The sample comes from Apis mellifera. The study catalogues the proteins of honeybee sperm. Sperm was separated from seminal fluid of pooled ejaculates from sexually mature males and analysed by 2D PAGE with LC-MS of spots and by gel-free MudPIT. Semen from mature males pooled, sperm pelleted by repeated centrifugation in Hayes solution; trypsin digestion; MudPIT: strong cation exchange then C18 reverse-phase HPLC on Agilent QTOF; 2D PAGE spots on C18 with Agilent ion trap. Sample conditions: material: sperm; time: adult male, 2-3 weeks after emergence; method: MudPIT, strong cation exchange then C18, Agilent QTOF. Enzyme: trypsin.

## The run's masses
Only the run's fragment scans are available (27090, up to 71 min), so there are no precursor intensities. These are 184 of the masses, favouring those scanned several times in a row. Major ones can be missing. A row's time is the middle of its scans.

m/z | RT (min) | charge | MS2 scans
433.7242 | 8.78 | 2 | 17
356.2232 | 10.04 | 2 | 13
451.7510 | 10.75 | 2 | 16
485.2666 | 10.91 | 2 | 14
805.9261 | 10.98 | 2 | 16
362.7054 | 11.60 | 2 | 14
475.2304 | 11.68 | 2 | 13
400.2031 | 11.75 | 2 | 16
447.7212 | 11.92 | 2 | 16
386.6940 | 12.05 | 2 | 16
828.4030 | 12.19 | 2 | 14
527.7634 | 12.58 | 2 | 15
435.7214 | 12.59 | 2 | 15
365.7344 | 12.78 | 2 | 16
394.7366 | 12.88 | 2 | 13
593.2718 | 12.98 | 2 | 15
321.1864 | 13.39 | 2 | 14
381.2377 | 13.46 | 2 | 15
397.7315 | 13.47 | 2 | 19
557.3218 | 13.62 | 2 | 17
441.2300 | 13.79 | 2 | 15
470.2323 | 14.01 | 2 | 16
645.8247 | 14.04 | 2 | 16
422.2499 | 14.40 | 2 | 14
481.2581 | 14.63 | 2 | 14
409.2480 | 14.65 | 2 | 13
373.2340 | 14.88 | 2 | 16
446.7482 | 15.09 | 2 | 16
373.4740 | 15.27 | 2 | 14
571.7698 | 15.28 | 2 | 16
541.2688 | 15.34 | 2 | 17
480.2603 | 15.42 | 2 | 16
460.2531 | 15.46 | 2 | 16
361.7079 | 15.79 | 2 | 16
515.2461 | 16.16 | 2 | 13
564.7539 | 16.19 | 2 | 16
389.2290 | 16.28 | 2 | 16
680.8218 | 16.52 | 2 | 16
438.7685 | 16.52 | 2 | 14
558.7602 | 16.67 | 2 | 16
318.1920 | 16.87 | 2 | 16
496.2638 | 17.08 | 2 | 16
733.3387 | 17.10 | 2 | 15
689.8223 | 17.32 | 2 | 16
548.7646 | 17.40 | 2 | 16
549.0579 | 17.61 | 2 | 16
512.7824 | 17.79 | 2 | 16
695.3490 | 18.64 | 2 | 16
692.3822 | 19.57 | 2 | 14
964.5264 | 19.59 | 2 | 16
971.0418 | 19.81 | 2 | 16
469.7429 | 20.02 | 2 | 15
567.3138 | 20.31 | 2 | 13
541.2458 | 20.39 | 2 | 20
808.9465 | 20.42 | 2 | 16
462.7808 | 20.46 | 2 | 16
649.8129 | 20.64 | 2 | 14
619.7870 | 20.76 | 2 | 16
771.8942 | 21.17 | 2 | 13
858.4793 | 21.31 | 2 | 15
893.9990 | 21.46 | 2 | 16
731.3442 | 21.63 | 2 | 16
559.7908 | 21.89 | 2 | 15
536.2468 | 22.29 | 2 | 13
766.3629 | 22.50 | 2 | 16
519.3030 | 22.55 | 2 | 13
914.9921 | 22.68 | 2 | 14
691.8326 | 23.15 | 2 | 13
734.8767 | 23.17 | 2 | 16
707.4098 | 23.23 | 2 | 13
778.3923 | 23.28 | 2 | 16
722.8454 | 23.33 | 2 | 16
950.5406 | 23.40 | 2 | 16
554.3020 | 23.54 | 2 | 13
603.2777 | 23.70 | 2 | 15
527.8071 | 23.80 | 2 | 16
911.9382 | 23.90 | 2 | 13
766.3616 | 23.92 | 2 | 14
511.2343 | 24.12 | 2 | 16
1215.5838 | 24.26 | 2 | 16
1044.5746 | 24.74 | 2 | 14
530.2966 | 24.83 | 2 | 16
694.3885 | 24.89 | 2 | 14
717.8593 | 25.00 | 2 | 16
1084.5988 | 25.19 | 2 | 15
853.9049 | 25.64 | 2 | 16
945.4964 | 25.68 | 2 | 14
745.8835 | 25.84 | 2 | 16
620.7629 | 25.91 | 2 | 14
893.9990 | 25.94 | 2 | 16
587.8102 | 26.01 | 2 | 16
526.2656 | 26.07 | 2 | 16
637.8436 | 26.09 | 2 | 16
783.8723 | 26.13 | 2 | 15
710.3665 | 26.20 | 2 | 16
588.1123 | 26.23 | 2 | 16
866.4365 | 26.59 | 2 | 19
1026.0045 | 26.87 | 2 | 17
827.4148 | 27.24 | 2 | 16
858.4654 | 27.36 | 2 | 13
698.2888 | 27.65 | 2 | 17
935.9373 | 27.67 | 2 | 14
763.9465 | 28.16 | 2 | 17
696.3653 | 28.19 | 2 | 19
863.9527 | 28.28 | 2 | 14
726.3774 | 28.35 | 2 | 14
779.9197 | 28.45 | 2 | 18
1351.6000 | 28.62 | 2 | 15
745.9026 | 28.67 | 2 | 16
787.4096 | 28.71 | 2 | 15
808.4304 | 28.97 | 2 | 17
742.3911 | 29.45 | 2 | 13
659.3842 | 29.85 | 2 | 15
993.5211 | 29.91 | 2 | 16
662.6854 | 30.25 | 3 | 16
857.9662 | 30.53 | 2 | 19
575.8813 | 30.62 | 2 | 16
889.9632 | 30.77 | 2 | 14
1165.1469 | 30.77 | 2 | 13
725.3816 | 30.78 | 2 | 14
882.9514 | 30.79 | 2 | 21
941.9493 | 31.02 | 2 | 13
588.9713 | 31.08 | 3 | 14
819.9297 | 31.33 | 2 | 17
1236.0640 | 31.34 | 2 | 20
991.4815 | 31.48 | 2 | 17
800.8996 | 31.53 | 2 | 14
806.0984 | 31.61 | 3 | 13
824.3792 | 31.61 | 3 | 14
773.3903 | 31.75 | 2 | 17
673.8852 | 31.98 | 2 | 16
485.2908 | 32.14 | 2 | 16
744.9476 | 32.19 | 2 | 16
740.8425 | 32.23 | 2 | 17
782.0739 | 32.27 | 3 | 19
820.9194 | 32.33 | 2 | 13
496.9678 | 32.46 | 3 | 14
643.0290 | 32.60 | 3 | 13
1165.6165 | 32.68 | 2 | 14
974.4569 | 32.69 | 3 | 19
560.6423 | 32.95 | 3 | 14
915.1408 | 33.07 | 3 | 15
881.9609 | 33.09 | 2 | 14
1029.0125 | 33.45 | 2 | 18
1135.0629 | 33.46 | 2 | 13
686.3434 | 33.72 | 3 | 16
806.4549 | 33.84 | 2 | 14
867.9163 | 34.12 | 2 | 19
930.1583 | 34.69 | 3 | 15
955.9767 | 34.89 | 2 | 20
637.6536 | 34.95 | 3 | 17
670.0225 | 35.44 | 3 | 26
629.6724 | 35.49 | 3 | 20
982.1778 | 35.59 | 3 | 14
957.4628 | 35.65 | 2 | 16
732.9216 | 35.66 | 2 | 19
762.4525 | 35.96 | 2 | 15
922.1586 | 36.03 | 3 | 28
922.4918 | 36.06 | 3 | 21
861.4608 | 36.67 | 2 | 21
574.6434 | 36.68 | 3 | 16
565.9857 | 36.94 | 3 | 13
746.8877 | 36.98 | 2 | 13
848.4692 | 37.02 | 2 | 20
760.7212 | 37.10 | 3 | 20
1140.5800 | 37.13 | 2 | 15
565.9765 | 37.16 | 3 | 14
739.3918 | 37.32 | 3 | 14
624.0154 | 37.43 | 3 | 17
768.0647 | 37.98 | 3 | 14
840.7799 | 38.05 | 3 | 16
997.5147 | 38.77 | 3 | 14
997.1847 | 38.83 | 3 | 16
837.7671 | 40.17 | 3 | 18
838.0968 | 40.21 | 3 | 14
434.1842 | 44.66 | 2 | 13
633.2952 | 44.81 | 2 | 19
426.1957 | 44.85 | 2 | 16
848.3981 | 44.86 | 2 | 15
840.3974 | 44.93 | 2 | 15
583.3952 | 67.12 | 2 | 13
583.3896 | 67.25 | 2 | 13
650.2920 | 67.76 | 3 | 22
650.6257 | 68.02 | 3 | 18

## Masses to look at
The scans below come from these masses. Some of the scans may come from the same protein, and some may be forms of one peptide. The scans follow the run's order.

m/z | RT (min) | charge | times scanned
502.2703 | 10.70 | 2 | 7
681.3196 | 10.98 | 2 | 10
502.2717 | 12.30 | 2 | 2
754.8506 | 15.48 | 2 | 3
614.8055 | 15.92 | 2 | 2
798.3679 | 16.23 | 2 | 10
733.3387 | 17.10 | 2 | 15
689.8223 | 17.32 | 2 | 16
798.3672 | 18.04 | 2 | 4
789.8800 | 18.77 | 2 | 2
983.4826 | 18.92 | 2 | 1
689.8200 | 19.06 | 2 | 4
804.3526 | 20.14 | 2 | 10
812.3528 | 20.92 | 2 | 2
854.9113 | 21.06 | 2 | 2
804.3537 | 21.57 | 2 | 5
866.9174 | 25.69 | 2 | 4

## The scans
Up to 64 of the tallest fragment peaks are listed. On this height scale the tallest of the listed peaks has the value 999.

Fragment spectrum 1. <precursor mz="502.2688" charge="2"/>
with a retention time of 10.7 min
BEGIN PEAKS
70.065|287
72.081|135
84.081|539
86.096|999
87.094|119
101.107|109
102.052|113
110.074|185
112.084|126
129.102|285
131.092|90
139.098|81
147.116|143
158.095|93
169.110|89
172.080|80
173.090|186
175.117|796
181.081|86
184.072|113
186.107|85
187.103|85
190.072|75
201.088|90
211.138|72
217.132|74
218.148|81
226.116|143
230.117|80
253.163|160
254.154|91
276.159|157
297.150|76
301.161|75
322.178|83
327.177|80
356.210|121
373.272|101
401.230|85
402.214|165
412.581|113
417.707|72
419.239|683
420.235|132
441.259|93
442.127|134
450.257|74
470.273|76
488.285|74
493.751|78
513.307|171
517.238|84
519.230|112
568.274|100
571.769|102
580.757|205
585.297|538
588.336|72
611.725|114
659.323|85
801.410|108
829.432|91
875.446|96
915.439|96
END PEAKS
Ranked matches:
- AEIRDPFR, 0.99
Source protein: CRISP/Allergen/PR-1 (LOC107964911, A0A7M7IJI5)
Peak identities: 70.065 (Imm-P) | 86.096 (Imm-L/I) | 102.052 (Imm-E) | 112.084 (Imm-R-17) | 158.095 (y1-17) | 173.090 (a2) | 175.117 (y1) | 201.088 (b2) | 322.178 (y2) | 401.230 (y3-18) | 402.214 (y6^2+) | 419.239 (y3) | 420.235 (y3 M+1) | 470.273 (b4) | 493.751 (precursor-17^2+) | 517.238 (y4-17) | 568.274 (b5-17) | 585.297 (b5) | 829.432 (b7) | 915.439 (y7-17)

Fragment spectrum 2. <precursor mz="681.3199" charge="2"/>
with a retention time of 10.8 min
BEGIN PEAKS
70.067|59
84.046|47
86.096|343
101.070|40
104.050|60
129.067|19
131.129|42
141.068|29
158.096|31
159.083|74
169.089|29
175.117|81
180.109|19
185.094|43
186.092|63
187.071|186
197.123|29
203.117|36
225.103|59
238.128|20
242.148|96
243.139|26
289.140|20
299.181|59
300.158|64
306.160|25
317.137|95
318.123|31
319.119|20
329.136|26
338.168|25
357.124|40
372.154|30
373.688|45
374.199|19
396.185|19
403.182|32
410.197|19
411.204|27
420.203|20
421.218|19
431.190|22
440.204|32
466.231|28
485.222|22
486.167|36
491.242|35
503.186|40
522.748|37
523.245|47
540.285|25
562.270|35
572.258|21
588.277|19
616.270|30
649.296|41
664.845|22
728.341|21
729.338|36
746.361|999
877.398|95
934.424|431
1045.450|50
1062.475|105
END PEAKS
Ranked matches:
- GEIQGMPSAANMR, 0.99
Source protein: CRISP/Allergen/PR-1 (LOC107964911, A0A7M7IJI5)
Peak identities: 70.067 (Imm-P) | 84.046 (Imm-E-18) | 86.096 (Imm-L/I) | 101.070 (Imm-Q) | 104.050 (Imm-M) | 158.096 (y1-17) | 159.083 (a2) | 175.117 (y1) | 185.094 (PS internal) | 187.071 (b2) | 242.148 (IQ internal) | 289.140 (y2-17) | 300.158 (b3) | 306.160 (y2) | 373.688 (y7^2+) | 403.182 (y3-17) | 410.197 (b4-18) | 420.203 (y3) | 485.222 (b5) | 491.242 (y4) | 522.748 (y10-18^2+) | 523.245 (y10-17^2+) | 562.270 (y5) | 588.277 (y11^2+) | 616.270 (b6) | 649.296 (y6) | 728.341 (y7-18) | 729.338 (y7-17) | 746.361 (y7) | 877.398 (y8) | 934.424 (y9) | 1045.450 (y10-17) | 1062.475 (y10)

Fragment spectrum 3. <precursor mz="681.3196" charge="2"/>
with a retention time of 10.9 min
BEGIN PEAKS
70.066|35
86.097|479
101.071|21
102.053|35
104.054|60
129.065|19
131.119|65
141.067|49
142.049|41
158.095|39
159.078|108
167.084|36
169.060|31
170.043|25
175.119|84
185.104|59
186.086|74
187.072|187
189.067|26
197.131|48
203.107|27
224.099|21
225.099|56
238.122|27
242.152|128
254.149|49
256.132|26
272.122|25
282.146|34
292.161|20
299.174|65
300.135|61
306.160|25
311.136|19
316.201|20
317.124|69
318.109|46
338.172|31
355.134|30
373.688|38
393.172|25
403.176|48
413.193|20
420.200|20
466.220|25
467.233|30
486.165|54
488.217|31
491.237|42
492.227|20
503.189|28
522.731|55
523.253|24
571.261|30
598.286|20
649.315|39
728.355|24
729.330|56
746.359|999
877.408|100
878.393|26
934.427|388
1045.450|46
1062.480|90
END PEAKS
The same precursor as scan 2 and at about the same time. Recurring here: scan 2's y2, y3, y4, y7, y7^2+, y8, y9 and y10.
Ranked matches:
- GEIQGMPSAANMR, 0.99
Source protein: CRISP/Allergen/PR-1 (LOC107964911, A0A7M7IJI5)
Peak identities: 70.066 (Imm-P) | 86.097 (Imm-L/I) | 101.071 (Imm-Q) | 102.053 (Imm-E) | 104.054 (Imm-M) | 158.095 (y1-17) | 159.078 (a2) | 169.060 (b2-18) | 175.119 (y1) | 186.086 (QG internal) | 187.072 (b2) | 189.067 (GM internal) | 238.122 (PSA-18 internal) | 242.152 (IQ internal) | 256.132 (PSA internal) | 282.146 (b3-18) | 299.174 (IQG internal) | 306.160 (y2) | 317.124 (QGM internal) | 373.688 (y7^2+) | 403.176 (y3-17) | 420.200 (y3) | 467.233 (b5-18) | 491.237 (y4) | 522.731 (y10-18^2+) | 649.315 (y6) | 728.355 (y7-18) | 729.330 (y7-17) | 746.359 (y7) | 877.408 (y8) | 934.427 (y9) | 1045.450 (y10-17) | 1062.480 (y10)

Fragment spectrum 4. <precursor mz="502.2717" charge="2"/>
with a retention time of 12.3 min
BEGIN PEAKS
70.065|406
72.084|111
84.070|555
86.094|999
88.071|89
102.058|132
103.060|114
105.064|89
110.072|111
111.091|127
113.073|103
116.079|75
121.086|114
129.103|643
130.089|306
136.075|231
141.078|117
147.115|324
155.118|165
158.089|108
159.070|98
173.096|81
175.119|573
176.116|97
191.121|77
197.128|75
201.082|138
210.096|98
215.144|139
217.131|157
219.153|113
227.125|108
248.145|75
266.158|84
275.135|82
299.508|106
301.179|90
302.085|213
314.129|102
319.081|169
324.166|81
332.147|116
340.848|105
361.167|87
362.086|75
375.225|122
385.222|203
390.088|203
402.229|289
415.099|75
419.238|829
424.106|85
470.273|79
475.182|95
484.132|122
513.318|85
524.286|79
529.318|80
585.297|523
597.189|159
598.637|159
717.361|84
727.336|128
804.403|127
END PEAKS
Same precursor as scan 1, but 2 min later. The peaks in common include that scan's b2, b4, b5, y1 and y3.
Ranked matches:
- AEIRDPFR, 0.98
Source protein: CRISP/Allergen/PR-1 (LOC107964911, A0A7M7IJI5)
Peak identities: 70.065 (Imm-P) | 86.094 (Imm-L/I) | 102.058 (Imm-E) | 158.089 (y1-17) | 173.096 (a2) | 175.119 (y1) | 201.082 (b2) | 227.125 (b4-17^2+) | 385.222 (IRD internal) | 402.229 (y6^2+) | 419.238 (y3) | 470.273 (b4) | 585.297 (b5)

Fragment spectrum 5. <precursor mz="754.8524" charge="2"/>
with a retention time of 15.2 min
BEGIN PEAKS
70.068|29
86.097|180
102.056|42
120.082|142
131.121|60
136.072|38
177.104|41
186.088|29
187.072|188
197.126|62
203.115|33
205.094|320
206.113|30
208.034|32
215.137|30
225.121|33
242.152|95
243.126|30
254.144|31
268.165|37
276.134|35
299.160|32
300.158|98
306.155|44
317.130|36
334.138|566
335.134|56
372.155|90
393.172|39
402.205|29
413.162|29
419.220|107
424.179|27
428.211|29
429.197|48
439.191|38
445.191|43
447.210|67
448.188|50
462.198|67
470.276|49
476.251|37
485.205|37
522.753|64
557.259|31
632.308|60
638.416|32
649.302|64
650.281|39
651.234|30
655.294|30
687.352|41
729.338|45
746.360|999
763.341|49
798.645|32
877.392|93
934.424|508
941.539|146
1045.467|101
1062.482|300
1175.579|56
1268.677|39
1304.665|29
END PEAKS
Against scan 2, this peptide measures about 147.07 Da heavier. Shared peaks include scan 2's y2, y6, y7, y8, y9 and y10. Shifted by that mass: scan 2's b2 to 334.138 (b3 here), b6 to 763.341 (b7 here).
Ranked matches:
- FGEIQGMPSAANMR, 0.99
Source protein: CRISP/Allergen/PR-1 (LOC107964911, A0A7M7IJI5)
Peak identities: 70.068 (Imm-P) | 86.097 (Imm-L/I) | 102.056 (Imm-E) | 120.082 (Imm-F) | 177.104 (a2) | 186.088 (QG internal) | 187.072 (GE internal) | 205.094 (b2) | 242.152 (IQ internal) | 300.158 (GEI internal) | 306.155 (y2) | 317.130 (QGM internal) | 334.138 (b3) | 419.220 (a4) | 428.211 (GEIQ internal) | 429.197 (b4-18) | 439.191 (y8^2+) | 447.210 (b4) | 522.753 (y10-18^2+) | 557.259 (b5-18) | 632.308 (b6) | 649.302 (y6) | 729.338 (y7-17) | 746.360 (y7) | 763.341 (b7) | 877.392 (y8) | 934.424 (y9) | 1045.467 (y10-17) | 1062.482 (y10) | 1175.579 (y11)

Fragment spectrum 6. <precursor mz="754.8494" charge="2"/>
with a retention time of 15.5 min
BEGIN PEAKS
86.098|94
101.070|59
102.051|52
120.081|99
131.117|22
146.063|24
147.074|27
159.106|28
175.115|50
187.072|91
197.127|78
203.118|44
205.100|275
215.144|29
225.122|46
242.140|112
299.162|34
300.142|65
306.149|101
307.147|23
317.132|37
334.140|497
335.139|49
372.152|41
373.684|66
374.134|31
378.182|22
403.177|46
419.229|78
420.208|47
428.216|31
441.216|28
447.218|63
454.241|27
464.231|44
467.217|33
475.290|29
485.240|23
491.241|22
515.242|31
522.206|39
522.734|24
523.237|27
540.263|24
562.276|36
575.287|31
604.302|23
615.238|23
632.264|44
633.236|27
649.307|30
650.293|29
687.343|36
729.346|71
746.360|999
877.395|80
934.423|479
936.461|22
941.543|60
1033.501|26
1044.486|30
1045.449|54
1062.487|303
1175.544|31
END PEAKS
The same precursor as scan 5 and at about the same time. The peaks in common include scan 5's b3, b4, y2, y6, y7, y8, y9 and y10.
Ranked matches:
- FGEIQGMPSAANMR, 0.99
Source protein: CRISP/Allergen/PR-1 (LOC107964911, A0A7M7IJI5)
Peak identities: 86.098 (Imm-L/I) | 101.070 (Imm-Q) | 120.081 (Imm-F) | 175.115 (y1) | 187.072 (GE internal) | 205.100 (b2) | 306.149 (y2) | 307.147 (y2 M+1) | 317.132 (QGM internal) | 334.140 (b3) | 335.139 (b3 M+1) | 373.684 (y7^2+) | 403.177 (y3-17) | 419.229 (a4) | 420.208 (y3) | 428.216 (GEIQ internal) | 447.218 (b4) | 491.241 (y4) | 522.734 (y10-18^2+) | 523.237 (y10-17^2+) | 562.276 (y5) | 575.287 (b5) | 632.264 (y6-17) | 649.307 (y6) | 729.346 (y7-17) | 746.360 (y7) | 877.395 (y8) | 934.423 (y9) | 1044.486 (y10-18) | 1045.449 (y10-17) | 1062.487 (y10) | 1175.544 (y11)

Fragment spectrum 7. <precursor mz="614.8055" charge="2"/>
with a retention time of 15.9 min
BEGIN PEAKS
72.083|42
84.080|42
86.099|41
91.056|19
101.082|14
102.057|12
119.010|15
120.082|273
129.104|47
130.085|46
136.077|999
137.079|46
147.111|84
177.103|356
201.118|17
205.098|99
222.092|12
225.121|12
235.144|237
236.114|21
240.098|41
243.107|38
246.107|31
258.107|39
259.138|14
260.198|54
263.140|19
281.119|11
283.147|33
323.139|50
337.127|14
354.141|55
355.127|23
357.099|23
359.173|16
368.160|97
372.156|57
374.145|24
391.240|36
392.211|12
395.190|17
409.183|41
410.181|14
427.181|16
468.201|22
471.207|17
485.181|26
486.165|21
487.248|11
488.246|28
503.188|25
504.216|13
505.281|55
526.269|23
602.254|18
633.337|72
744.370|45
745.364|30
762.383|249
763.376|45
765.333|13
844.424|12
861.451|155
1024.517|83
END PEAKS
Ranked matches:
- GFYVEQNMLK, 0.99
Source protein: CRISP/Allergen/PR-1 (LOC107964911, A0A7M7IJI5)
Peak identities: 72.083 (Imm-V) | 84.080 (Imm-K-17) | 86.099 (Imm-L/I) | 102.057 (Imm-E) | 120.082 (Imm-F) | 129.104 (y1-18) | 130.085 (y1-17) | 136.077 (Imm-Y) | 137.079 (Imm-Y M+1) | 147.111 (y1) | 177.103 (a2) | 205.098 (b2) | 235.144 (YV-28 internal) | 240.098 (EQ-18 internal) | 243.107 (QN internal) | 258.107 (EQ internal) | 260.198 (y2) | 263.140 (YV internal) | 354.141 (EQN-18 internal) | 359.173 (NML internal) | 368.160 (b3) | 372.156 (EQN internal) | 374.145 (QNM internal) | 391.240 (y3) | 488.246 (y4-17) | 503.188 (EQNM internal) | 505.281 (y4) | 633.337 (y5) | 744.370 (y6-18) | 745.364 (y6-17) | 762.383 (y6) | 763.376 (y6 M+1) | 844.424 (y7-17) | 861.451 (y7) | 1024.517 (y8)

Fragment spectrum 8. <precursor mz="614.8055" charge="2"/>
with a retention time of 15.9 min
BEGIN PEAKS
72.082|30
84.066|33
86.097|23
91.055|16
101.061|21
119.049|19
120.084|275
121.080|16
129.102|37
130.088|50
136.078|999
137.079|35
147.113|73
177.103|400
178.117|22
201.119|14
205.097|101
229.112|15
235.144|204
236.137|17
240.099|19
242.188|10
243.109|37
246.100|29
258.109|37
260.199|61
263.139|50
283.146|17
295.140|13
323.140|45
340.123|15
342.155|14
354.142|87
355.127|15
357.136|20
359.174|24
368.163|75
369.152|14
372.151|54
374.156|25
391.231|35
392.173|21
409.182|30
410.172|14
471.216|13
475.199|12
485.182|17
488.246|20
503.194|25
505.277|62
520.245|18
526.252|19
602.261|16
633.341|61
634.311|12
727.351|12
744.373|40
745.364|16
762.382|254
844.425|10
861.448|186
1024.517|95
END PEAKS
The same precursor as scan 7 and at about the same time. Shared peaks include scan 7's y1, y2, y3, y4, y5, y6, y7 and y8.
Ranked matches:
- GFYVEQNMLK, 0.99
Source protein: CRISP/Allergen/PR-1 (LOC107964911, A0A7M7IJI5)
Peak identities: 72.082 (Imm-V) | 86.097 (Imm-L/I) | 120.084 (Imm-F) | 129.102 (y1-18) | 130.088 (y1-17) | 136.078 (Imm-Y) | 137.079 (Imm-Y M+1) | 147.113 (y1) | 177.103 (a2) | 205.097 (b2) | 235.144 (YV-28 internal) | 240.099 (EQ-18 internal) | 242.188 (y2-18) | 243.109 (QN internal) | 258.109 (EQ internal) | 260.199 (y2) | 263.139 (YV internal) | 354.142 (EQN-18 internal) | 359.174 (NML internal) | 368.163 (b3) | 372.151 (EQN internal) | 391.231 (y3) | 471.216 (VEQN internal) | 488.246 (y4-17) | 503.194 (EQNM internal) | 505.277 (y4) | 520.245 (YVEQ internal) | 633.341 (y5) | 744.373 (y6-18) | 745.364 (y6-17) | 762.382 (y6) | 844.425 (y7-17) | 861.448 (y7) | 1024.517 (y8)

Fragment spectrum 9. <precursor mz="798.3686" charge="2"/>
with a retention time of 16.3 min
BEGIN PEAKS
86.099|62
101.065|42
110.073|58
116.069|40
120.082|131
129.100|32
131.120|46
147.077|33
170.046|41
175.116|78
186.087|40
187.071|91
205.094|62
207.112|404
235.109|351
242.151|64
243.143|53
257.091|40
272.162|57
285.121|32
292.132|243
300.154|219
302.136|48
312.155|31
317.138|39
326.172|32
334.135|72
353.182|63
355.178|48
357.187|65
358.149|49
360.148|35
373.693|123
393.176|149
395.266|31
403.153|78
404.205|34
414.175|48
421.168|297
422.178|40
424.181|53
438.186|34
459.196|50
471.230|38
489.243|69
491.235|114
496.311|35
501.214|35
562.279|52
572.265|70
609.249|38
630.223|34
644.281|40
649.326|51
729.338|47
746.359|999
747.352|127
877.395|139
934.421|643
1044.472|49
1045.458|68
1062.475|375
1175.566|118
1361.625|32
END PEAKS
Against scan 5, the neutral mass is about 87.03 Da heavier. Recurring here: that scan's y7, y8, y9, y10 and y11. Moved by the same mass: that scan's b2 to 292.132 (b3 here), b3 to 421.168 (b4 here).
Ranked matches:
- SFGEIQGMPSAANMR, 0.99
Source protein: CRISP/Allergen/PR-1 (LOC107964911, A0A7M7IJI5)
Peak identities: 86.099 (Imm-L/I) | 120.082 (Imm-F) | 175.116 (y1) | 186.087 (QG internal) | 187.071 (GE internal) | 205.094 (FG internal) | 207.112 (a2) | 235.109 (b2) | 242.151 (IQ internal) | 292.132 (b3) | 300.154 (GEI internal) | 334.135 (FGE internal) | 373.693 (y7^2+) | 393.176 (a4) | 403.153 (b4-18) | 414.175 (QGMP internal) | 421.168 (b4) | 422.178 (b4 M+1) | 459.196 (y9-17^2+) | 491.235 (y4) | 562.279 (y5) | 644.281 (b6-18) | 649.326 (y6) | 729.338 (y7-17) | 746.359 (y7) | 747.352 (y7 M+1) | 877.395 (y8) | 934.421 (y9) | 1044.472 (y10-18) | 1045.458 (y10-17) | 1062.475 (y10) | 1175.566 (y11) | 1361.625 (y13)

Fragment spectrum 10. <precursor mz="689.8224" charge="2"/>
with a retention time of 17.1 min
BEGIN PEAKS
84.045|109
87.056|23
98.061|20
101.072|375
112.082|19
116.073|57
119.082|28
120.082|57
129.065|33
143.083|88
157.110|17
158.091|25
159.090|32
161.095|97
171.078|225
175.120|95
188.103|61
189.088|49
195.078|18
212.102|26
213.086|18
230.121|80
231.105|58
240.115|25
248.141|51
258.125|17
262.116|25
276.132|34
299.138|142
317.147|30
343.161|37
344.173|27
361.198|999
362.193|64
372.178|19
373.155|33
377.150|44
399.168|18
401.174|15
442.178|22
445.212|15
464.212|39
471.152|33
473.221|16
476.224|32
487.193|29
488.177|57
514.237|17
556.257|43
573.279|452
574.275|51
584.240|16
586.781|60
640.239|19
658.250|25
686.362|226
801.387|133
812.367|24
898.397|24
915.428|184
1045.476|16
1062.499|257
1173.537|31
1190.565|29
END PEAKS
Ranked matches:
- STQFNDLPDWR, 0.99
Source protein: CRISP/Allergen/PR-1 (LOC107964911, A0A7M7IJI5)
Peak identities: 84.045 (Imm-Q-17) | 87.056 (Imm-N) | 101.072 (Imm-Q) | 120.082 (Imm-F) | 157.110 (y1-18) | 158.091 (y1-17) | 159.090 (Imm-W) | 161.095 (a2) | 171.078 (b2-18) | 175.120 (y1) | 189.088 (b2) | 213.086 (PD internal) | 248.141 (QF-28 internal) | 262.116 (FN internal) | 276.132 (QF internal) | 299.138 (b3-18) | 317.147 (b3) | 343.161 (NDL internal) | 344.173 (y2-17) | 361.198 (y2) | 377.150 (FND internal) | 399.168 (PDW internal) | 464.212 (b4) | 476.224 (y3) | 556.257 (y4-17) | 573.279 (y4) | 574.275 (y4 M+1) | 586.781 (y9-18^2+) | 686.362 (y5) | 801.387 (y6) | 898.397 (y7-17) | 915.428 (y7) | 1045.476 (y8-17) | 1062.499 (y8) | 1173.537 (y9-17) | 1190.565 (y9)

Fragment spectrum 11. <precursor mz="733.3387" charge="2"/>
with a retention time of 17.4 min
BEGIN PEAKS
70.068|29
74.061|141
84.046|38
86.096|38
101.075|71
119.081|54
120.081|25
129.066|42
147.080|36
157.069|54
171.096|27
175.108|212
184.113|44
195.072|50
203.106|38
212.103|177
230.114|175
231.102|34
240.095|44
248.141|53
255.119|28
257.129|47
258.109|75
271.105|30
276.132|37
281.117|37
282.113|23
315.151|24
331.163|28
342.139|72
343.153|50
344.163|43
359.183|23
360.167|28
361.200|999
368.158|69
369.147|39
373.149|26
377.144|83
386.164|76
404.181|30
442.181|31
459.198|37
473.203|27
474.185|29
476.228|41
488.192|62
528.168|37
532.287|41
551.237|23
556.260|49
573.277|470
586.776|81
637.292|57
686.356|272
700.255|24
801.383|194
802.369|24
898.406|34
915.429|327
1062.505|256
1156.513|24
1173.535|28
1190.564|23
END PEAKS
Relative to scan 10, the neutral mass is about 87.03 Da heavier. Recurring here: scan 10's y2, y3, y4, y5, y6, y7, y8 and y9. Moved by the same mass: scan 10's b3 to 404.181 (b4 here), b4 to 551.237 (b5 here).
Ranked matches:
- SSTQFNDLPDWR, 0.99
Source protein: CRISP/Allergen/PR-1 (LOC107964911, A0A7M7IJI5)
Peak identities: 70.068 (Imm-P) | 74.061 (Imm-T) | 84.046 (Imm-Q-17) | 86.096 (Imm-L/I) | 120.081 (Imm-F) | 147.080 (a2) | 212.103 (TQ-18 internal) | 230.114 (TQ internal) | 248.141 (QF-28 internal) | 258.109 (b3-18) | 276.132 (QF internal) | 344.163 (y2-17) | 361.200 (y2) | 377.144 (FND internal) | 386.164 (b4-18) | 404.181 (b4) | 459.198 (y3-17) | 476.228 (y3) | 551.237 (b5) | 556.260 (y4-17) | 573.277 (y4) | 586.776 (y9-18^2+) | 637.292 (y10-18^2+) | 686.356 (y5) | 801.383 (y6) | 898.406 (y7-17) | 915.429 (y7) | 1062.505 (y8) | 1173.535 (y9-17) | 1190.564 (y9)

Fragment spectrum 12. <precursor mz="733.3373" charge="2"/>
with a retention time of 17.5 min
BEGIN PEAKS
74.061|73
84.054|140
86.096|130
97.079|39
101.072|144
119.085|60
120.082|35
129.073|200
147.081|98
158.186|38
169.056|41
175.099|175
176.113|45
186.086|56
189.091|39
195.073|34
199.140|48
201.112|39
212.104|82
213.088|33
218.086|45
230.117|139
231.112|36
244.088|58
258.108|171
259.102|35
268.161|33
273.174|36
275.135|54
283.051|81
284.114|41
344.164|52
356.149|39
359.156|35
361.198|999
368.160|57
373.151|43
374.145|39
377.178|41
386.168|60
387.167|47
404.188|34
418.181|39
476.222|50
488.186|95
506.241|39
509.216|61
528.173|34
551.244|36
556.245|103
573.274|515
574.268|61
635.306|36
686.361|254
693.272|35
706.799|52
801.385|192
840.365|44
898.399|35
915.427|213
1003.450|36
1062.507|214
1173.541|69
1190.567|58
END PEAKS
The same precursor as scan 11 and at about the same time. The peaks in common include scan 11's y2, y3, y4, y5, y6, y7, y8 and y9.
Ranked matches:
- SSTQFNDLPDWR, 0.99
Source protein: CRISP/Allergen/PR-1 (LOC107964911, A0A7M7IJI5)
Peak identities: 74.061 (Imm-T) | 86.096 (Imm-L/I) | 101.072 (Imm-Q) | 120.082 (Imm-F) | 147.081 (a2) | 189.091 (ST internal) | 212.104 (TQ-18 internal) | 213.088 (PD internal) | 230.117 (TQ internal) | 258.108 (b3-18) | 344.164 (y2-17) | 361.198 (y2) | 377.178 (TQF internal) | 386.168 (b4-18) | 476.222 (y3) | 551.244 (b5) | 556.245 (y4-17) | 573.274 (y4) | 574.268 (y4 M+1) | 686.361 (y5) | 801.385 (y6) | 898.399 (y7-17) | 915.427 (y7) | 1062.507 (y8) | 1173.541 (y9-17) | 1190.567 (y9)

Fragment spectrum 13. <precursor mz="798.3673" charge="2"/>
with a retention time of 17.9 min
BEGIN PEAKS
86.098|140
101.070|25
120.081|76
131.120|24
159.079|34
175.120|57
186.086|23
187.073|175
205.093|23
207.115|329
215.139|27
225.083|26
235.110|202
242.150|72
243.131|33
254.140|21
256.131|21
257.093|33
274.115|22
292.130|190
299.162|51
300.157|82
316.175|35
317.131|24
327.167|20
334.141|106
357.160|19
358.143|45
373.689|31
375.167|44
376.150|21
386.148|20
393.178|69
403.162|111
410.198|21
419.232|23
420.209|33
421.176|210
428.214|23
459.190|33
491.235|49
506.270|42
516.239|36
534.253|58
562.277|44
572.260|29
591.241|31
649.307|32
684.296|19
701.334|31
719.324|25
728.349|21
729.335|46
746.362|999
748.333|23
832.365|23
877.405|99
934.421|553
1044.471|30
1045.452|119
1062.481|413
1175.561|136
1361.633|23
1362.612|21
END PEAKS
Same precursor as scan 9, but 2 min later. Shared peaks include that scan's y5, y7, y7^2+, y8, y9, y10, y11 and y13.
Ranked matches:
- SFGEIQGMPSAANMR, 0.99
Source protein: CRISP/Allergen/PR-1 (LOC107964911, A0A7M7IJI5)
Peak identities: 86.098 (Imm-L/I) | 101.070 (Imm-Q) | 120.081 (Imm-F) | 159.079 (SA internal) | 175.120 (y1) | 186.086 (QG internal) | 187.073 (GE internal) | 207.115 (a2) | 215.139 (EI-28 internal) | 235.110 (b2) | 242.150 (IQ internal) | 243.131 (EI internal) | 256.131 (PSA internal) | 274.115 (b3-18) | 292.130 (b3) | 300.157 (GEI internal) | 317.131 (QGM internal) | 327.167 (PSAA internal) | 334.141 (FGE internal) | 373.689 (y7^2+) | 393.178 (a4) | 403.162 (b4-18) | 420.209 (y3) | 421.176 (b4) | 428.214 (GEIQ internal) | 459.190 (y9-17^2+) | 491.235 (y4) | 516.239 (b5-18) | 534.253 (b5) | 562.277 (y5) | 649.307 (y6) | 701.334 (b7-18) | 719.324 (b7) | 728.349 (y7-18) | 729.335 (y7-17) | 746.362 (y7) | 832.365 (b8-18) | 877.405 (y8) | 934.421 (y9) | 1044.471 (y10-18) | 1045.452 (y10-17) | 1062.481 (y10) | 1175.561 (y11) | 1361.633 (y13)

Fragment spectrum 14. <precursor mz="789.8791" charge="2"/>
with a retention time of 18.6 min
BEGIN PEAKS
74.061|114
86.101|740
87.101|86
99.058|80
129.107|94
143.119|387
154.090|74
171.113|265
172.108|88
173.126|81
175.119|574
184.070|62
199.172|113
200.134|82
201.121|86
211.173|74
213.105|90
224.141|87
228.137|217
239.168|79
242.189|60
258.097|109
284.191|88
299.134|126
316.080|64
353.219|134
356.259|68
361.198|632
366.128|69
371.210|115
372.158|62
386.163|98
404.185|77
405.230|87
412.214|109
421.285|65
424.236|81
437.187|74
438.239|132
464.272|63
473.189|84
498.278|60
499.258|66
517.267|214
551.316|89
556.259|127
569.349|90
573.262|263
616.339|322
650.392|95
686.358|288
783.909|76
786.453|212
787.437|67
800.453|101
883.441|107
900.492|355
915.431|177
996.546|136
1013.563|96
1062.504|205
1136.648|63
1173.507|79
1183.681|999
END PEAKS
Relative to scan 11, the neutral mass is about 113.08 Da heavier. The peaks in common include that scan's y2, y4, y5, y7 and y8. Moved by the same mass: scan 11's b4 to 517.267 (b5 here).
Ranked matches:
- ISSTQFNDLPDWR, 0.99
Source protein: CRISP/Allergen/PR-1 (LOC107964911, A0A7M7IJI5)
Peak identities: 74.061 (Imm-T) | 173.126 (a2) | 175.119 (y1) | 201.121 (b2) | 361.198 (y2) | 499.258 (b5-18) | 517.267 (b5) | 556.259 (y4-17) | 573.262 (y4) | 686.358 (y5) | 915.431 (y7) | 1062.504 (y8) | 1173.507 (y9-17)

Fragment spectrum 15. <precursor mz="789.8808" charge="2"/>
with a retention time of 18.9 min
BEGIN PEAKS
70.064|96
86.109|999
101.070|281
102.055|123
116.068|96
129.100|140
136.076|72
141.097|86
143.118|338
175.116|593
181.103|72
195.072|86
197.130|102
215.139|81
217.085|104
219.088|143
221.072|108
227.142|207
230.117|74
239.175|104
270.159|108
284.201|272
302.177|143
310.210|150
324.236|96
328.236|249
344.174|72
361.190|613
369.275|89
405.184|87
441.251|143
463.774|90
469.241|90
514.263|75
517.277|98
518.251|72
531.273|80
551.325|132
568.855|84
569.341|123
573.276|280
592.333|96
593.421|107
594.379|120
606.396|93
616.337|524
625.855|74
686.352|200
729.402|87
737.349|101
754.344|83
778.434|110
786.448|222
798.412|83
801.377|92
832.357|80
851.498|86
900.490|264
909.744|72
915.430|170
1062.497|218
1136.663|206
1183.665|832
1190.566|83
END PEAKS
The same precursor as scan 14 and at about the same time. The peaks in common include that scan's b5, y1, y2, y4, y5, y7 and y8.
Ranked matches:
- ISSTQFNDLPDWR, 0.99
Source protein: CRISP/Allergen/PR-1 (LOC107964911, A0A7M7IJI5)
Peak identities: 70.064 (Imm-P) | 101.070 (Imm-Q) | 175.116 (y1) | 344.174 (y2-17) | 361.190 (y2) | 517.277 (b5) | 573.276 (y4) | 686.352 (y5) | 801.377 (y6) | 915.430 (y7) | 1062.497 (y8) | 1190.566 (y9)

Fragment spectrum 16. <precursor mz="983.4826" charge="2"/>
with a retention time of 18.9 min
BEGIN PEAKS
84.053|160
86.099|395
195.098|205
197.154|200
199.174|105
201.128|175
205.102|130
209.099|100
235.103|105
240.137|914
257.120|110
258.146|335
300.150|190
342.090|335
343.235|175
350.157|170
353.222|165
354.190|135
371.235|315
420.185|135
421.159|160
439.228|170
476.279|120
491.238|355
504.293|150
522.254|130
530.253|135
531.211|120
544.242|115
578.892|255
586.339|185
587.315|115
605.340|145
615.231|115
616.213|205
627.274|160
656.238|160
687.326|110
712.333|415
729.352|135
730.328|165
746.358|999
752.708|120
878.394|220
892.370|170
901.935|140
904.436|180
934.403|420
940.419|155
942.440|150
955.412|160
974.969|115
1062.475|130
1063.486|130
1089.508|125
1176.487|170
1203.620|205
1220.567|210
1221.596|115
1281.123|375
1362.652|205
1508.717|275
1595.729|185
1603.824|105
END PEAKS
Relative to scan 9, this peptide measures about 370.23 Da heavier. The peaks in common include that scan's y4, y7, y9 and y10. Moved by the same mass: scan 9's b2 to 605.340 (b5 here).
Ranked matches:
- EKISFGEIQGMPSAANMR, 0.90
Source protein: CRISP/Allergen/PR-1 (LOC107964911, A0A7M7IJI5)
Peak identities: 240.137 (b2-18) | 257.120 (AAN internal) | 258.146 (b2) | 300.150 (GEI internal) | 343.235 (a3) | 353.222 (b3-18) | 354.190 (b3-17) | 371.235 (b3) | 476.279 (KISF internal) | 491.238 (y4) | 587.315 (b5-18) | 605.340 (b5) | 729.352 (y7-17) | 746.358 (y7) | 934.403 (y9) | 974.969 (precursor-17^2+) | 1062.475 (y10) | 1063.486 (y10 M+1) | 1220.567 (b11) | 1508.717 (y14) | 1595.729 (y15)

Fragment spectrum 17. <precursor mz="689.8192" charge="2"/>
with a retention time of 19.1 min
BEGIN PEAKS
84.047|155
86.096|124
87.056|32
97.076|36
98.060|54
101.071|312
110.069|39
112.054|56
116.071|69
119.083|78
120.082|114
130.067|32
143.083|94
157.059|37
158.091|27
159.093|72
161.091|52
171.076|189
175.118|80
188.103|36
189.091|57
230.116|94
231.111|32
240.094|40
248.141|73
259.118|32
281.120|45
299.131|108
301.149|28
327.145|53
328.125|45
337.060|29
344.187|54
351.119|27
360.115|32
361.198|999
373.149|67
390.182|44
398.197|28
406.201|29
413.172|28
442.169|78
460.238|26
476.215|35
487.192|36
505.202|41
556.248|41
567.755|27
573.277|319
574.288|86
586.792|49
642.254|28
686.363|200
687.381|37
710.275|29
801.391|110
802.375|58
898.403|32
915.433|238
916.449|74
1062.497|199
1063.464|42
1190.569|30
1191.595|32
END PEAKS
The same precursor as scan 10, but 2 min later. Recurring here: scan 10's y1, y2, y4, y5, y6, y7, y8 and y9.
Ranked matches:
- STQFNDLPDWR, 0.99
Source protein: CRISP/Allergen/PR-1 (LOC107964911, A0A7M7IJI5)
Peak identities: 84.047 (Imm-Q-17) | 86.096 (Imm-L/I) | 87.056 (Imm-N) | 101.071 (Imm-Q) | 120.082 (Imm-F) | 158.091 (y1-17) | 159.093 (Imm-W) | 161.091 (a2) | 171.076 (b2-18) | 175.118 (y1) | 189.091 (b2) | 230.116 (TQ internal) | 299.131 (b3-18) | 361.198 (y2) | 390.182 (QFN internal) | 505.202 (QFND internal) | 556.248 (y4-17) | 573.277 (y4) | 574.288 (y4 M+1) | 686.363 (y5) | 801.391 (y6) | 898.403 (y7-17) | 915.433 (y7) | 916.449 (y7 M+1) | 1062.497 (y8) | 1190.569 (y9)

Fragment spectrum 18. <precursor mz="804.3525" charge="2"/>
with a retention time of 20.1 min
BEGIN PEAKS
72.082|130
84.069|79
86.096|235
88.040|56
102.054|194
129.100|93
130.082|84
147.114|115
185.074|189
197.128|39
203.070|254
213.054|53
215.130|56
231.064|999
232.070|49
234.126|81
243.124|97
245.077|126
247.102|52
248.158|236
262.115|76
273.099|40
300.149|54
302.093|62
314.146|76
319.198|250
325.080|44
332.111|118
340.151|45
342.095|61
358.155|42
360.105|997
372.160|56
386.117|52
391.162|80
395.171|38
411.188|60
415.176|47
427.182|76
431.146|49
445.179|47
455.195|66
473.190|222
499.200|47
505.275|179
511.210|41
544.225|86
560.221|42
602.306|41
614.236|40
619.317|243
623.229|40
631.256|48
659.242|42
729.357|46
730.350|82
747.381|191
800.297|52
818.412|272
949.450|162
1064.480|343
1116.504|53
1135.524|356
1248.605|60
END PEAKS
Ranked matches:
- DDELADMAQNWATK, 0.99
Source protein: CRISP/Allergen/PR-1 (LOC107964911, A0A7M7IJI5)
Peak identities: 86.096 (Imm-L/I) | 88.040 (a1) | 102.054 (Imm-E) | 129.100 (y1-18) | 130.082 (y1-17) | 147.114 (y1) | 203.070 (a2) | 213.054 (b2-18) | 231.064 (b2) | 232.070 (b2 M+1) | 245.077 (DE internal) | 248.158 (y2) | 314.146 (AQN internal) | 319.198 (y3) | 332.111 (a3) | 340.151 (DEL-18 internal) | 342.095 (b3-18) | 358.155 (DEL internal) | 360.105 (b3) | 445.179 (MAQN internal) | 473.190 (b4) | 505.275 (y4) | 544.225 (b5) | 602.306 (y5-17) | 619.317 (y5) | 631.256 (a6) | 659.242 (b6) | 729.357 (y6-18) | 730.350 (y6-17) | 747.381 (y6) | 818.412 (y7) | 949.450 (y8) | 1064.480 (y9) | 1135.524 (y10) | 1248.605 (y11)

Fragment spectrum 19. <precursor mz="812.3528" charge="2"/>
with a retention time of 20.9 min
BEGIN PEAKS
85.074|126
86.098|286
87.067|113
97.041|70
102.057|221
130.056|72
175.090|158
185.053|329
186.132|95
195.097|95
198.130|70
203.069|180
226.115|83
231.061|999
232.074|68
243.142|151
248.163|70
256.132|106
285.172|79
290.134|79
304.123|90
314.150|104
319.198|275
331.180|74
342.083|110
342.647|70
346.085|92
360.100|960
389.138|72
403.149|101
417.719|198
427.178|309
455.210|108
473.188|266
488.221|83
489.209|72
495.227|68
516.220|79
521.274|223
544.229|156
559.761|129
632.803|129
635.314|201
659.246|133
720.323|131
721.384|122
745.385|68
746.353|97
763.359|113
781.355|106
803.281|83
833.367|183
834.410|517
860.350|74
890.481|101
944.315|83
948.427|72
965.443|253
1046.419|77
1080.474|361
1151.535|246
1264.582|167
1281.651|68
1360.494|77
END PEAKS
Compared with scan 18, this peptide measures about 16.00 Da heavier. The peaks in common include that scan's b2, b3, b4, b5, b6, y2 and y3. Moved by the same mass: scan 18's y4 to 521.274, y5 to 635.314, y7 to 834.410, y8 to 965.443, y9 to 1080.474.
Ranked matches:
- DDELADMAQNW[+15.9949]ATK, 0.99
Source protein: CRISP/Allergen/PR-1 (LOC107964911, A0A7M7IJI5)
Peak identities: 86.098 (Imm-L/I) | 102.057 (Imm-E) | 203.069 (a2) | 231.061 (b2) | 248.163 (y2) | 314.150 (AQN internal) | 319.198 (y3) | 342.083 (b3-18) | 360.100 (b3) | 417.719 (y7^2+) | 473.188 (b4) | 489.209 (NW[+15.9949]AT internal) | 516.220 (AQNW[+15.9949] internal) | 521.274 (y4) | 544.229 (b5) | 632.803 (y11^2+) | 635.314 (y5) | 659.246 (b6) | 745.385 (y6-18) | 746.353 (y6-17) | 763.359 (y6) | 834.410 (y7) | 948.427 (y8-17) | 965.443 (y8) | 1080.474 (y9) | 1151.535 (y10) | 1264.582 (y11)

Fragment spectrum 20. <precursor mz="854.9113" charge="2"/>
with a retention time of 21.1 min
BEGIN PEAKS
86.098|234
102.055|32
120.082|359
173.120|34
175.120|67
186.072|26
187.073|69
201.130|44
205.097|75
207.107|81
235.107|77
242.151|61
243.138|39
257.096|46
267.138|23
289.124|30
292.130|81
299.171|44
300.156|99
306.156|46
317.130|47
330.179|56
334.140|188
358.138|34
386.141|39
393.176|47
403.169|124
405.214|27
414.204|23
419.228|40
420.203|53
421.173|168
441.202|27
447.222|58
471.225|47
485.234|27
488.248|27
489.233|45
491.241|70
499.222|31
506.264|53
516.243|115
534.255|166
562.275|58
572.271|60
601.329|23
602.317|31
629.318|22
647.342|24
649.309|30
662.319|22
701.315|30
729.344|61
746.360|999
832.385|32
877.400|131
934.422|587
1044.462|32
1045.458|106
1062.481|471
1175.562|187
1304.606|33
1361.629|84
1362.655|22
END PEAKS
Compared with scan 9, the neutral mass is about 113.09 Da heavier. The peaks in common include scan 9's y4, y5, y7, y8, y9, y10, y11 and y13. Shifted by that mass: that scan's b3 to 405.214 (b4 here), b4 to 534.255 (b5 here).
Ranked matches:
- ISFGEIQGMPSAANMR, 0.99
Source protein: CRISP/Allergen/PR-1 (LOC107964911, A0A7M7IJI5)
Peak identities: 86.098 (Imm-L/I) | 102.055 (Imm-E) | 120.082 (Imm-F) | 175.120 (y1) | 187.073 (GE internal) | 205.097 (FG internal) | 235.107 (SF internal) | 242.151 (IQ internal) | 243.138 (EI internal) | 292.130 (SFG internal) | 299.171 (IQG internal) | 300.156 (GEI internal) | 306.156 (y2) | 317.130 (QGM internal) | 330.179 (b3-18) | 334.140 (FGE internal) | 405.214 (b4) | 420.203 (y3) | 421.173 (SFGE internal) | 441.202 (PSAAN internal) | 447.222 (FGEI internal) | 491.241 (y4) | 506.264 (a5) | 516.243 (b5-18) | 534.255 (b5) | 562.275 (y5) | 647.342 (b6) | 649.309 (y6) | 746.360 (y7) | 877.400 (y8) | 934.422 (y9) | 1044.462 (y10-18) | 1045.458 (y10-17) | 1062.481 (y10) | 1175.562 (y11) | 1304.606 (y12) | 1361.629 (y13) | 1362.655 (y13 M+1)

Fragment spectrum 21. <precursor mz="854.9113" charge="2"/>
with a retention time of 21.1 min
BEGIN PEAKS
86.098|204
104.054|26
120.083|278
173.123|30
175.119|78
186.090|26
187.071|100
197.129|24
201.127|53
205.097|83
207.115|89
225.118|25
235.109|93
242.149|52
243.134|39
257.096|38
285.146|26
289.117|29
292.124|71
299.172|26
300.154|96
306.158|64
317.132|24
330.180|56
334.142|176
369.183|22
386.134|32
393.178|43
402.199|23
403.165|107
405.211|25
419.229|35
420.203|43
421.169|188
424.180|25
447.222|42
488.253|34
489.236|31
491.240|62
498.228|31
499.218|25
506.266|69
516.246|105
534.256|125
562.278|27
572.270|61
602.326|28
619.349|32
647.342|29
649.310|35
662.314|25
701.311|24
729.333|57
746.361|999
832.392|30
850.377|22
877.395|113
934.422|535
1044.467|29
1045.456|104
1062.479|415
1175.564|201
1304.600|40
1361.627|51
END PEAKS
Same precursor as scan 20 and at about the same time. The peaks in common include that scan's y6, y7, y8, y9, y10, y11, y12 and y13.
Ranked matches:
- ISFGEIQGMPSAANMR, 0.99
Source protein: CRISP/Allergen/PR-1 (LOC107964911, A0A7M7IJI5)
Peak identities: 86.098 (Imm-L/I) | 104.054 (Imm-M) | 120.083 (Imm-F) | 175.119 (y1) | 186.090 (QG internal) | 187.071 (GE internal) | 201.127 (b2) | 205.097 (FG internal) | 207.115 (SF-28 internal) | 235.109 (SF internal) | 242.149 (IQ internal) | 243.134 (EI internal) | 292.124 (SFG internal) | 299.172 (IQG internal) | 300.154 (GEI internal) | 306.158 (y2) | 317.132 (QGM internal) | 330.180 (b3-18) | 334.142 (FGE internal) | 405.211 (b4) | 420.203 (y3) | 421.169 (SFGE internal) | 447.222 (FGEI internal) | 491.240 (y4) | 506.266 (a5) | 516.246 (b5-18) | 534.256 (b5) | 562.278 (y5) | 619.349 (a6) | 647.342 (b6) | 649.310 (y6) | 729.333 (y7-17) | 746.361 (y7) | 877.395 (y8) | 934.422 (y9) | 1044.467 (y10-18) | 1045.456 (y10-17) | 1062.479 (y10) | 1175.564 (y11) | 1304.600 (y12) | 1361.627 (y13)

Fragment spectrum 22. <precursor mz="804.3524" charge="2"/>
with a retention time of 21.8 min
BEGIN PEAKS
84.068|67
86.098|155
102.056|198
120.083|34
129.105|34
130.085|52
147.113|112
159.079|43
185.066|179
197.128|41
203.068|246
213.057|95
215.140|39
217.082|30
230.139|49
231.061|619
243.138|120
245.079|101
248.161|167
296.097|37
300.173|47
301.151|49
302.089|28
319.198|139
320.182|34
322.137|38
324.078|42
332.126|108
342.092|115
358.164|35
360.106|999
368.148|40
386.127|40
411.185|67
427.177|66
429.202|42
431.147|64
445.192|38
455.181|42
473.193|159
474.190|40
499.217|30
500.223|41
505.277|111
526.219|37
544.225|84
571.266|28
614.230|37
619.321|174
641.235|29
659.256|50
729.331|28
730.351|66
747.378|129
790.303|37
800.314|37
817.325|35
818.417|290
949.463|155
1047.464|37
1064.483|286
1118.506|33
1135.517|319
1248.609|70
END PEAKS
The same precursor as scan 18, but 2 min later. Shared peaks include that scan's y4, y5, y6, y7, y8, y9, y10 and y11.
Ranked matches:
- DDELADMAQNWATK, 0.99
Source protein: CRISP/Allergen/PR-1 (LOC107964911, A0A7M7IJI5)
Peak identities: 86.098 (Imm-L/I) | 102.056 (Imm-E) | 129.105 (y1-18) | 130.085 (y1-17) | 147.113 (y1) | 203.068 (a2) | 215.140 (EL-28 internal) | 217.082 (DE-28 internal) | 231.061 (b2) | 243.138 (EL internal) | 245.079 (DE internal) | 248.161 (y2) | 319.198 (y3) | 342.092 (b3-18) | 358.164 (DEL internal) | 360.106 (b3) | 429.202 (DELA internal) | 445.192 (a4) | 455.181 (b4-18) | 473.193 (b4) | 474.190 (b4 M+1) | 500.223 (AQNW internal) | 505.277 (y4) | 526.219 (b5-18) | 544.225 (b5) | 619.321 (y5) | 641.235 (b6-18) | 659.256 (b6) | 730.351 (y6-17) | 747.378 (y6) | 790.303 (b7) | 818.417 (y7) | 949.463 (y8) | 1047.464 (y9-17) | 1064.483 (y9) | 1118.506 (y10-17) | 1135.517 (y10) | 1248.609 (y11)

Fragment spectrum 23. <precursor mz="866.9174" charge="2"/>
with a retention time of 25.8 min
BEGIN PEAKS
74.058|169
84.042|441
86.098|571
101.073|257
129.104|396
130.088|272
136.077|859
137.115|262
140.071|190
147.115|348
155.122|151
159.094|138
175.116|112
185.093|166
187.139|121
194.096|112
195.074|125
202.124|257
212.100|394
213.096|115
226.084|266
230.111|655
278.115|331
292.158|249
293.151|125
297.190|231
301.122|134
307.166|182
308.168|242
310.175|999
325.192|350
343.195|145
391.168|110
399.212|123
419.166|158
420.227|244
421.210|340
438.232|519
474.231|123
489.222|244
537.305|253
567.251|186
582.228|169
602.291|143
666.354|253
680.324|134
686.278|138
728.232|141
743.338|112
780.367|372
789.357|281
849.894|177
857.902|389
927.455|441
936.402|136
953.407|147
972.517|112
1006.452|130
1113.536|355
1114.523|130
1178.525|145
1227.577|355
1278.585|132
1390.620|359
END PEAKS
Ranked matches:
- QTIYNWFNEVQYK, 0.99
Source protein: CRISP/Allergen/PR-1 (LOC107964911, A0A7M7IJI5)
Peak identities: 74.058 (Imm-T) | 84.042 (Imm-E-18) | 86.098 (Imm-L/I) | 101.073 (a1) | 129.104 (y1-18) | 130.088 (y1-17) | 136.077 (Imm-Y) | 147.115 (y1) | 159.094 (Imm-W) | 202.124 (a2) | 212.100 (b2-18) | 230.111 (b2) | 278.115 (YN internal) | 293.151 (y2-17) | 310.175 (y2) | 325.192 (b3-18) | 343.195 (b3) | 420.227 (y3-18) | 421.210 (y3-17) | 438.232 (y3) | 489.222 (b4-17) | 537.305 (y4) | 602.291 (b5-18) | 666.354 (y5) | 743.338 (y11-18^2+) | 780.367 (y6) | 789.357 (b6-17) | 857.902 (precursor-18^2+) | 927.455 (y7) | 936.402 (b7-17) | 1113.536 (y8) | 1114.523 (y8 M+1) | 1178.525 (b9-18) | 1227.577 (y9) | 1278.585 (b10-17) | 1390.620 (y10)

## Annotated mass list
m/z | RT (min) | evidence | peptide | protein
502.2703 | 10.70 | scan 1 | AEIRDPFR | CRISP/Allergen/PR-1 (A0A7M7IJI5)
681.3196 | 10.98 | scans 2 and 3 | GEIQGMPSAANMR | CRISP/Allergen/PR-1 (A0A7M7IJI5)
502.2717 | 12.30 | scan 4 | AEIRDPFR | CRISP/Allergen/PR-1 (A0A7M7IJI5)
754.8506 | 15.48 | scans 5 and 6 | FGEIQGMPSAANMR | CRISP/Allergen/PR-1 (A0A7M7IJI5)
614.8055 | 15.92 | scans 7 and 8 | GFYVEQNMLK | CRISP/Allergen/PR-1 (A0A7M7IJI5)
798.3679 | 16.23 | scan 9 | SFGEIQGMPSAANMR | CRISP/Allergen/PR-1 (A0A7M7IJI5)
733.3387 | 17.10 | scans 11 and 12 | SSTQFNDLPDWR | CRISP/Allergen/PR-1 (A0A7M7IJI5)
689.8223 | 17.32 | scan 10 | STQFNDLPDWR | CRISP/Allergen/PR-1 (A0A7M7IJI5)
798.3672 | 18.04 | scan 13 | SFGEIQGMPSAANMR | CRISP/Allergen/PR-1 (A0A7M7IJI5)
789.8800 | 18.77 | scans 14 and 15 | ISSTQFNDLPDWR | CRISP/Allergen/PR-1 (A0A7M7IJI5)
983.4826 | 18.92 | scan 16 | EKISFGEIQGMPSAANMR | CRISP/Allergen/PR-1 (A0A7M7IJI5)
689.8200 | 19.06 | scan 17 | STQFNDLPDWR | CRISP/Allergen/PR-1 (A0A7M7IJI5)
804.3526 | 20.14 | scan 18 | DDELADMAQNWATK | CRISP/Allergen/PR-1 (A0A7M7IJI5)
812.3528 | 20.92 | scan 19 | DDELADMAQNW[+15.9949]ATK | CRISP/Allergen/PR-1 (A0A7M7IJI5)
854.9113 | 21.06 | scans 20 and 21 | ISFGEIQGMPSAANMR | CRISP/Allergen/PR-1 (A0A7M7IJI5)
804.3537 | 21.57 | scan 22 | DDELADMAQNWATK | CRISP/Allergen/PR-1 (A0A7M7IJI5)
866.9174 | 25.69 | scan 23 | QTIYNWFNEVQYK | CRISP/Allergen/PR-1 (A0A7M7IJI5)

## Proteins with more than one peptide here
- Scans 1, 2, 3, 4, 5, 6, 7, 8, 9, 10, 11, 12, 13, 14, 15, 16, 17, 18, 19, 20, 21, 22 and 23: 12 peptides of CRISP/Allergen/PR-1 (LOC107964911, A0A7M7IJI5). These scans cover residues 54-71, 76-89, 91-98, 102-111 and 113-138 of its 223 residues.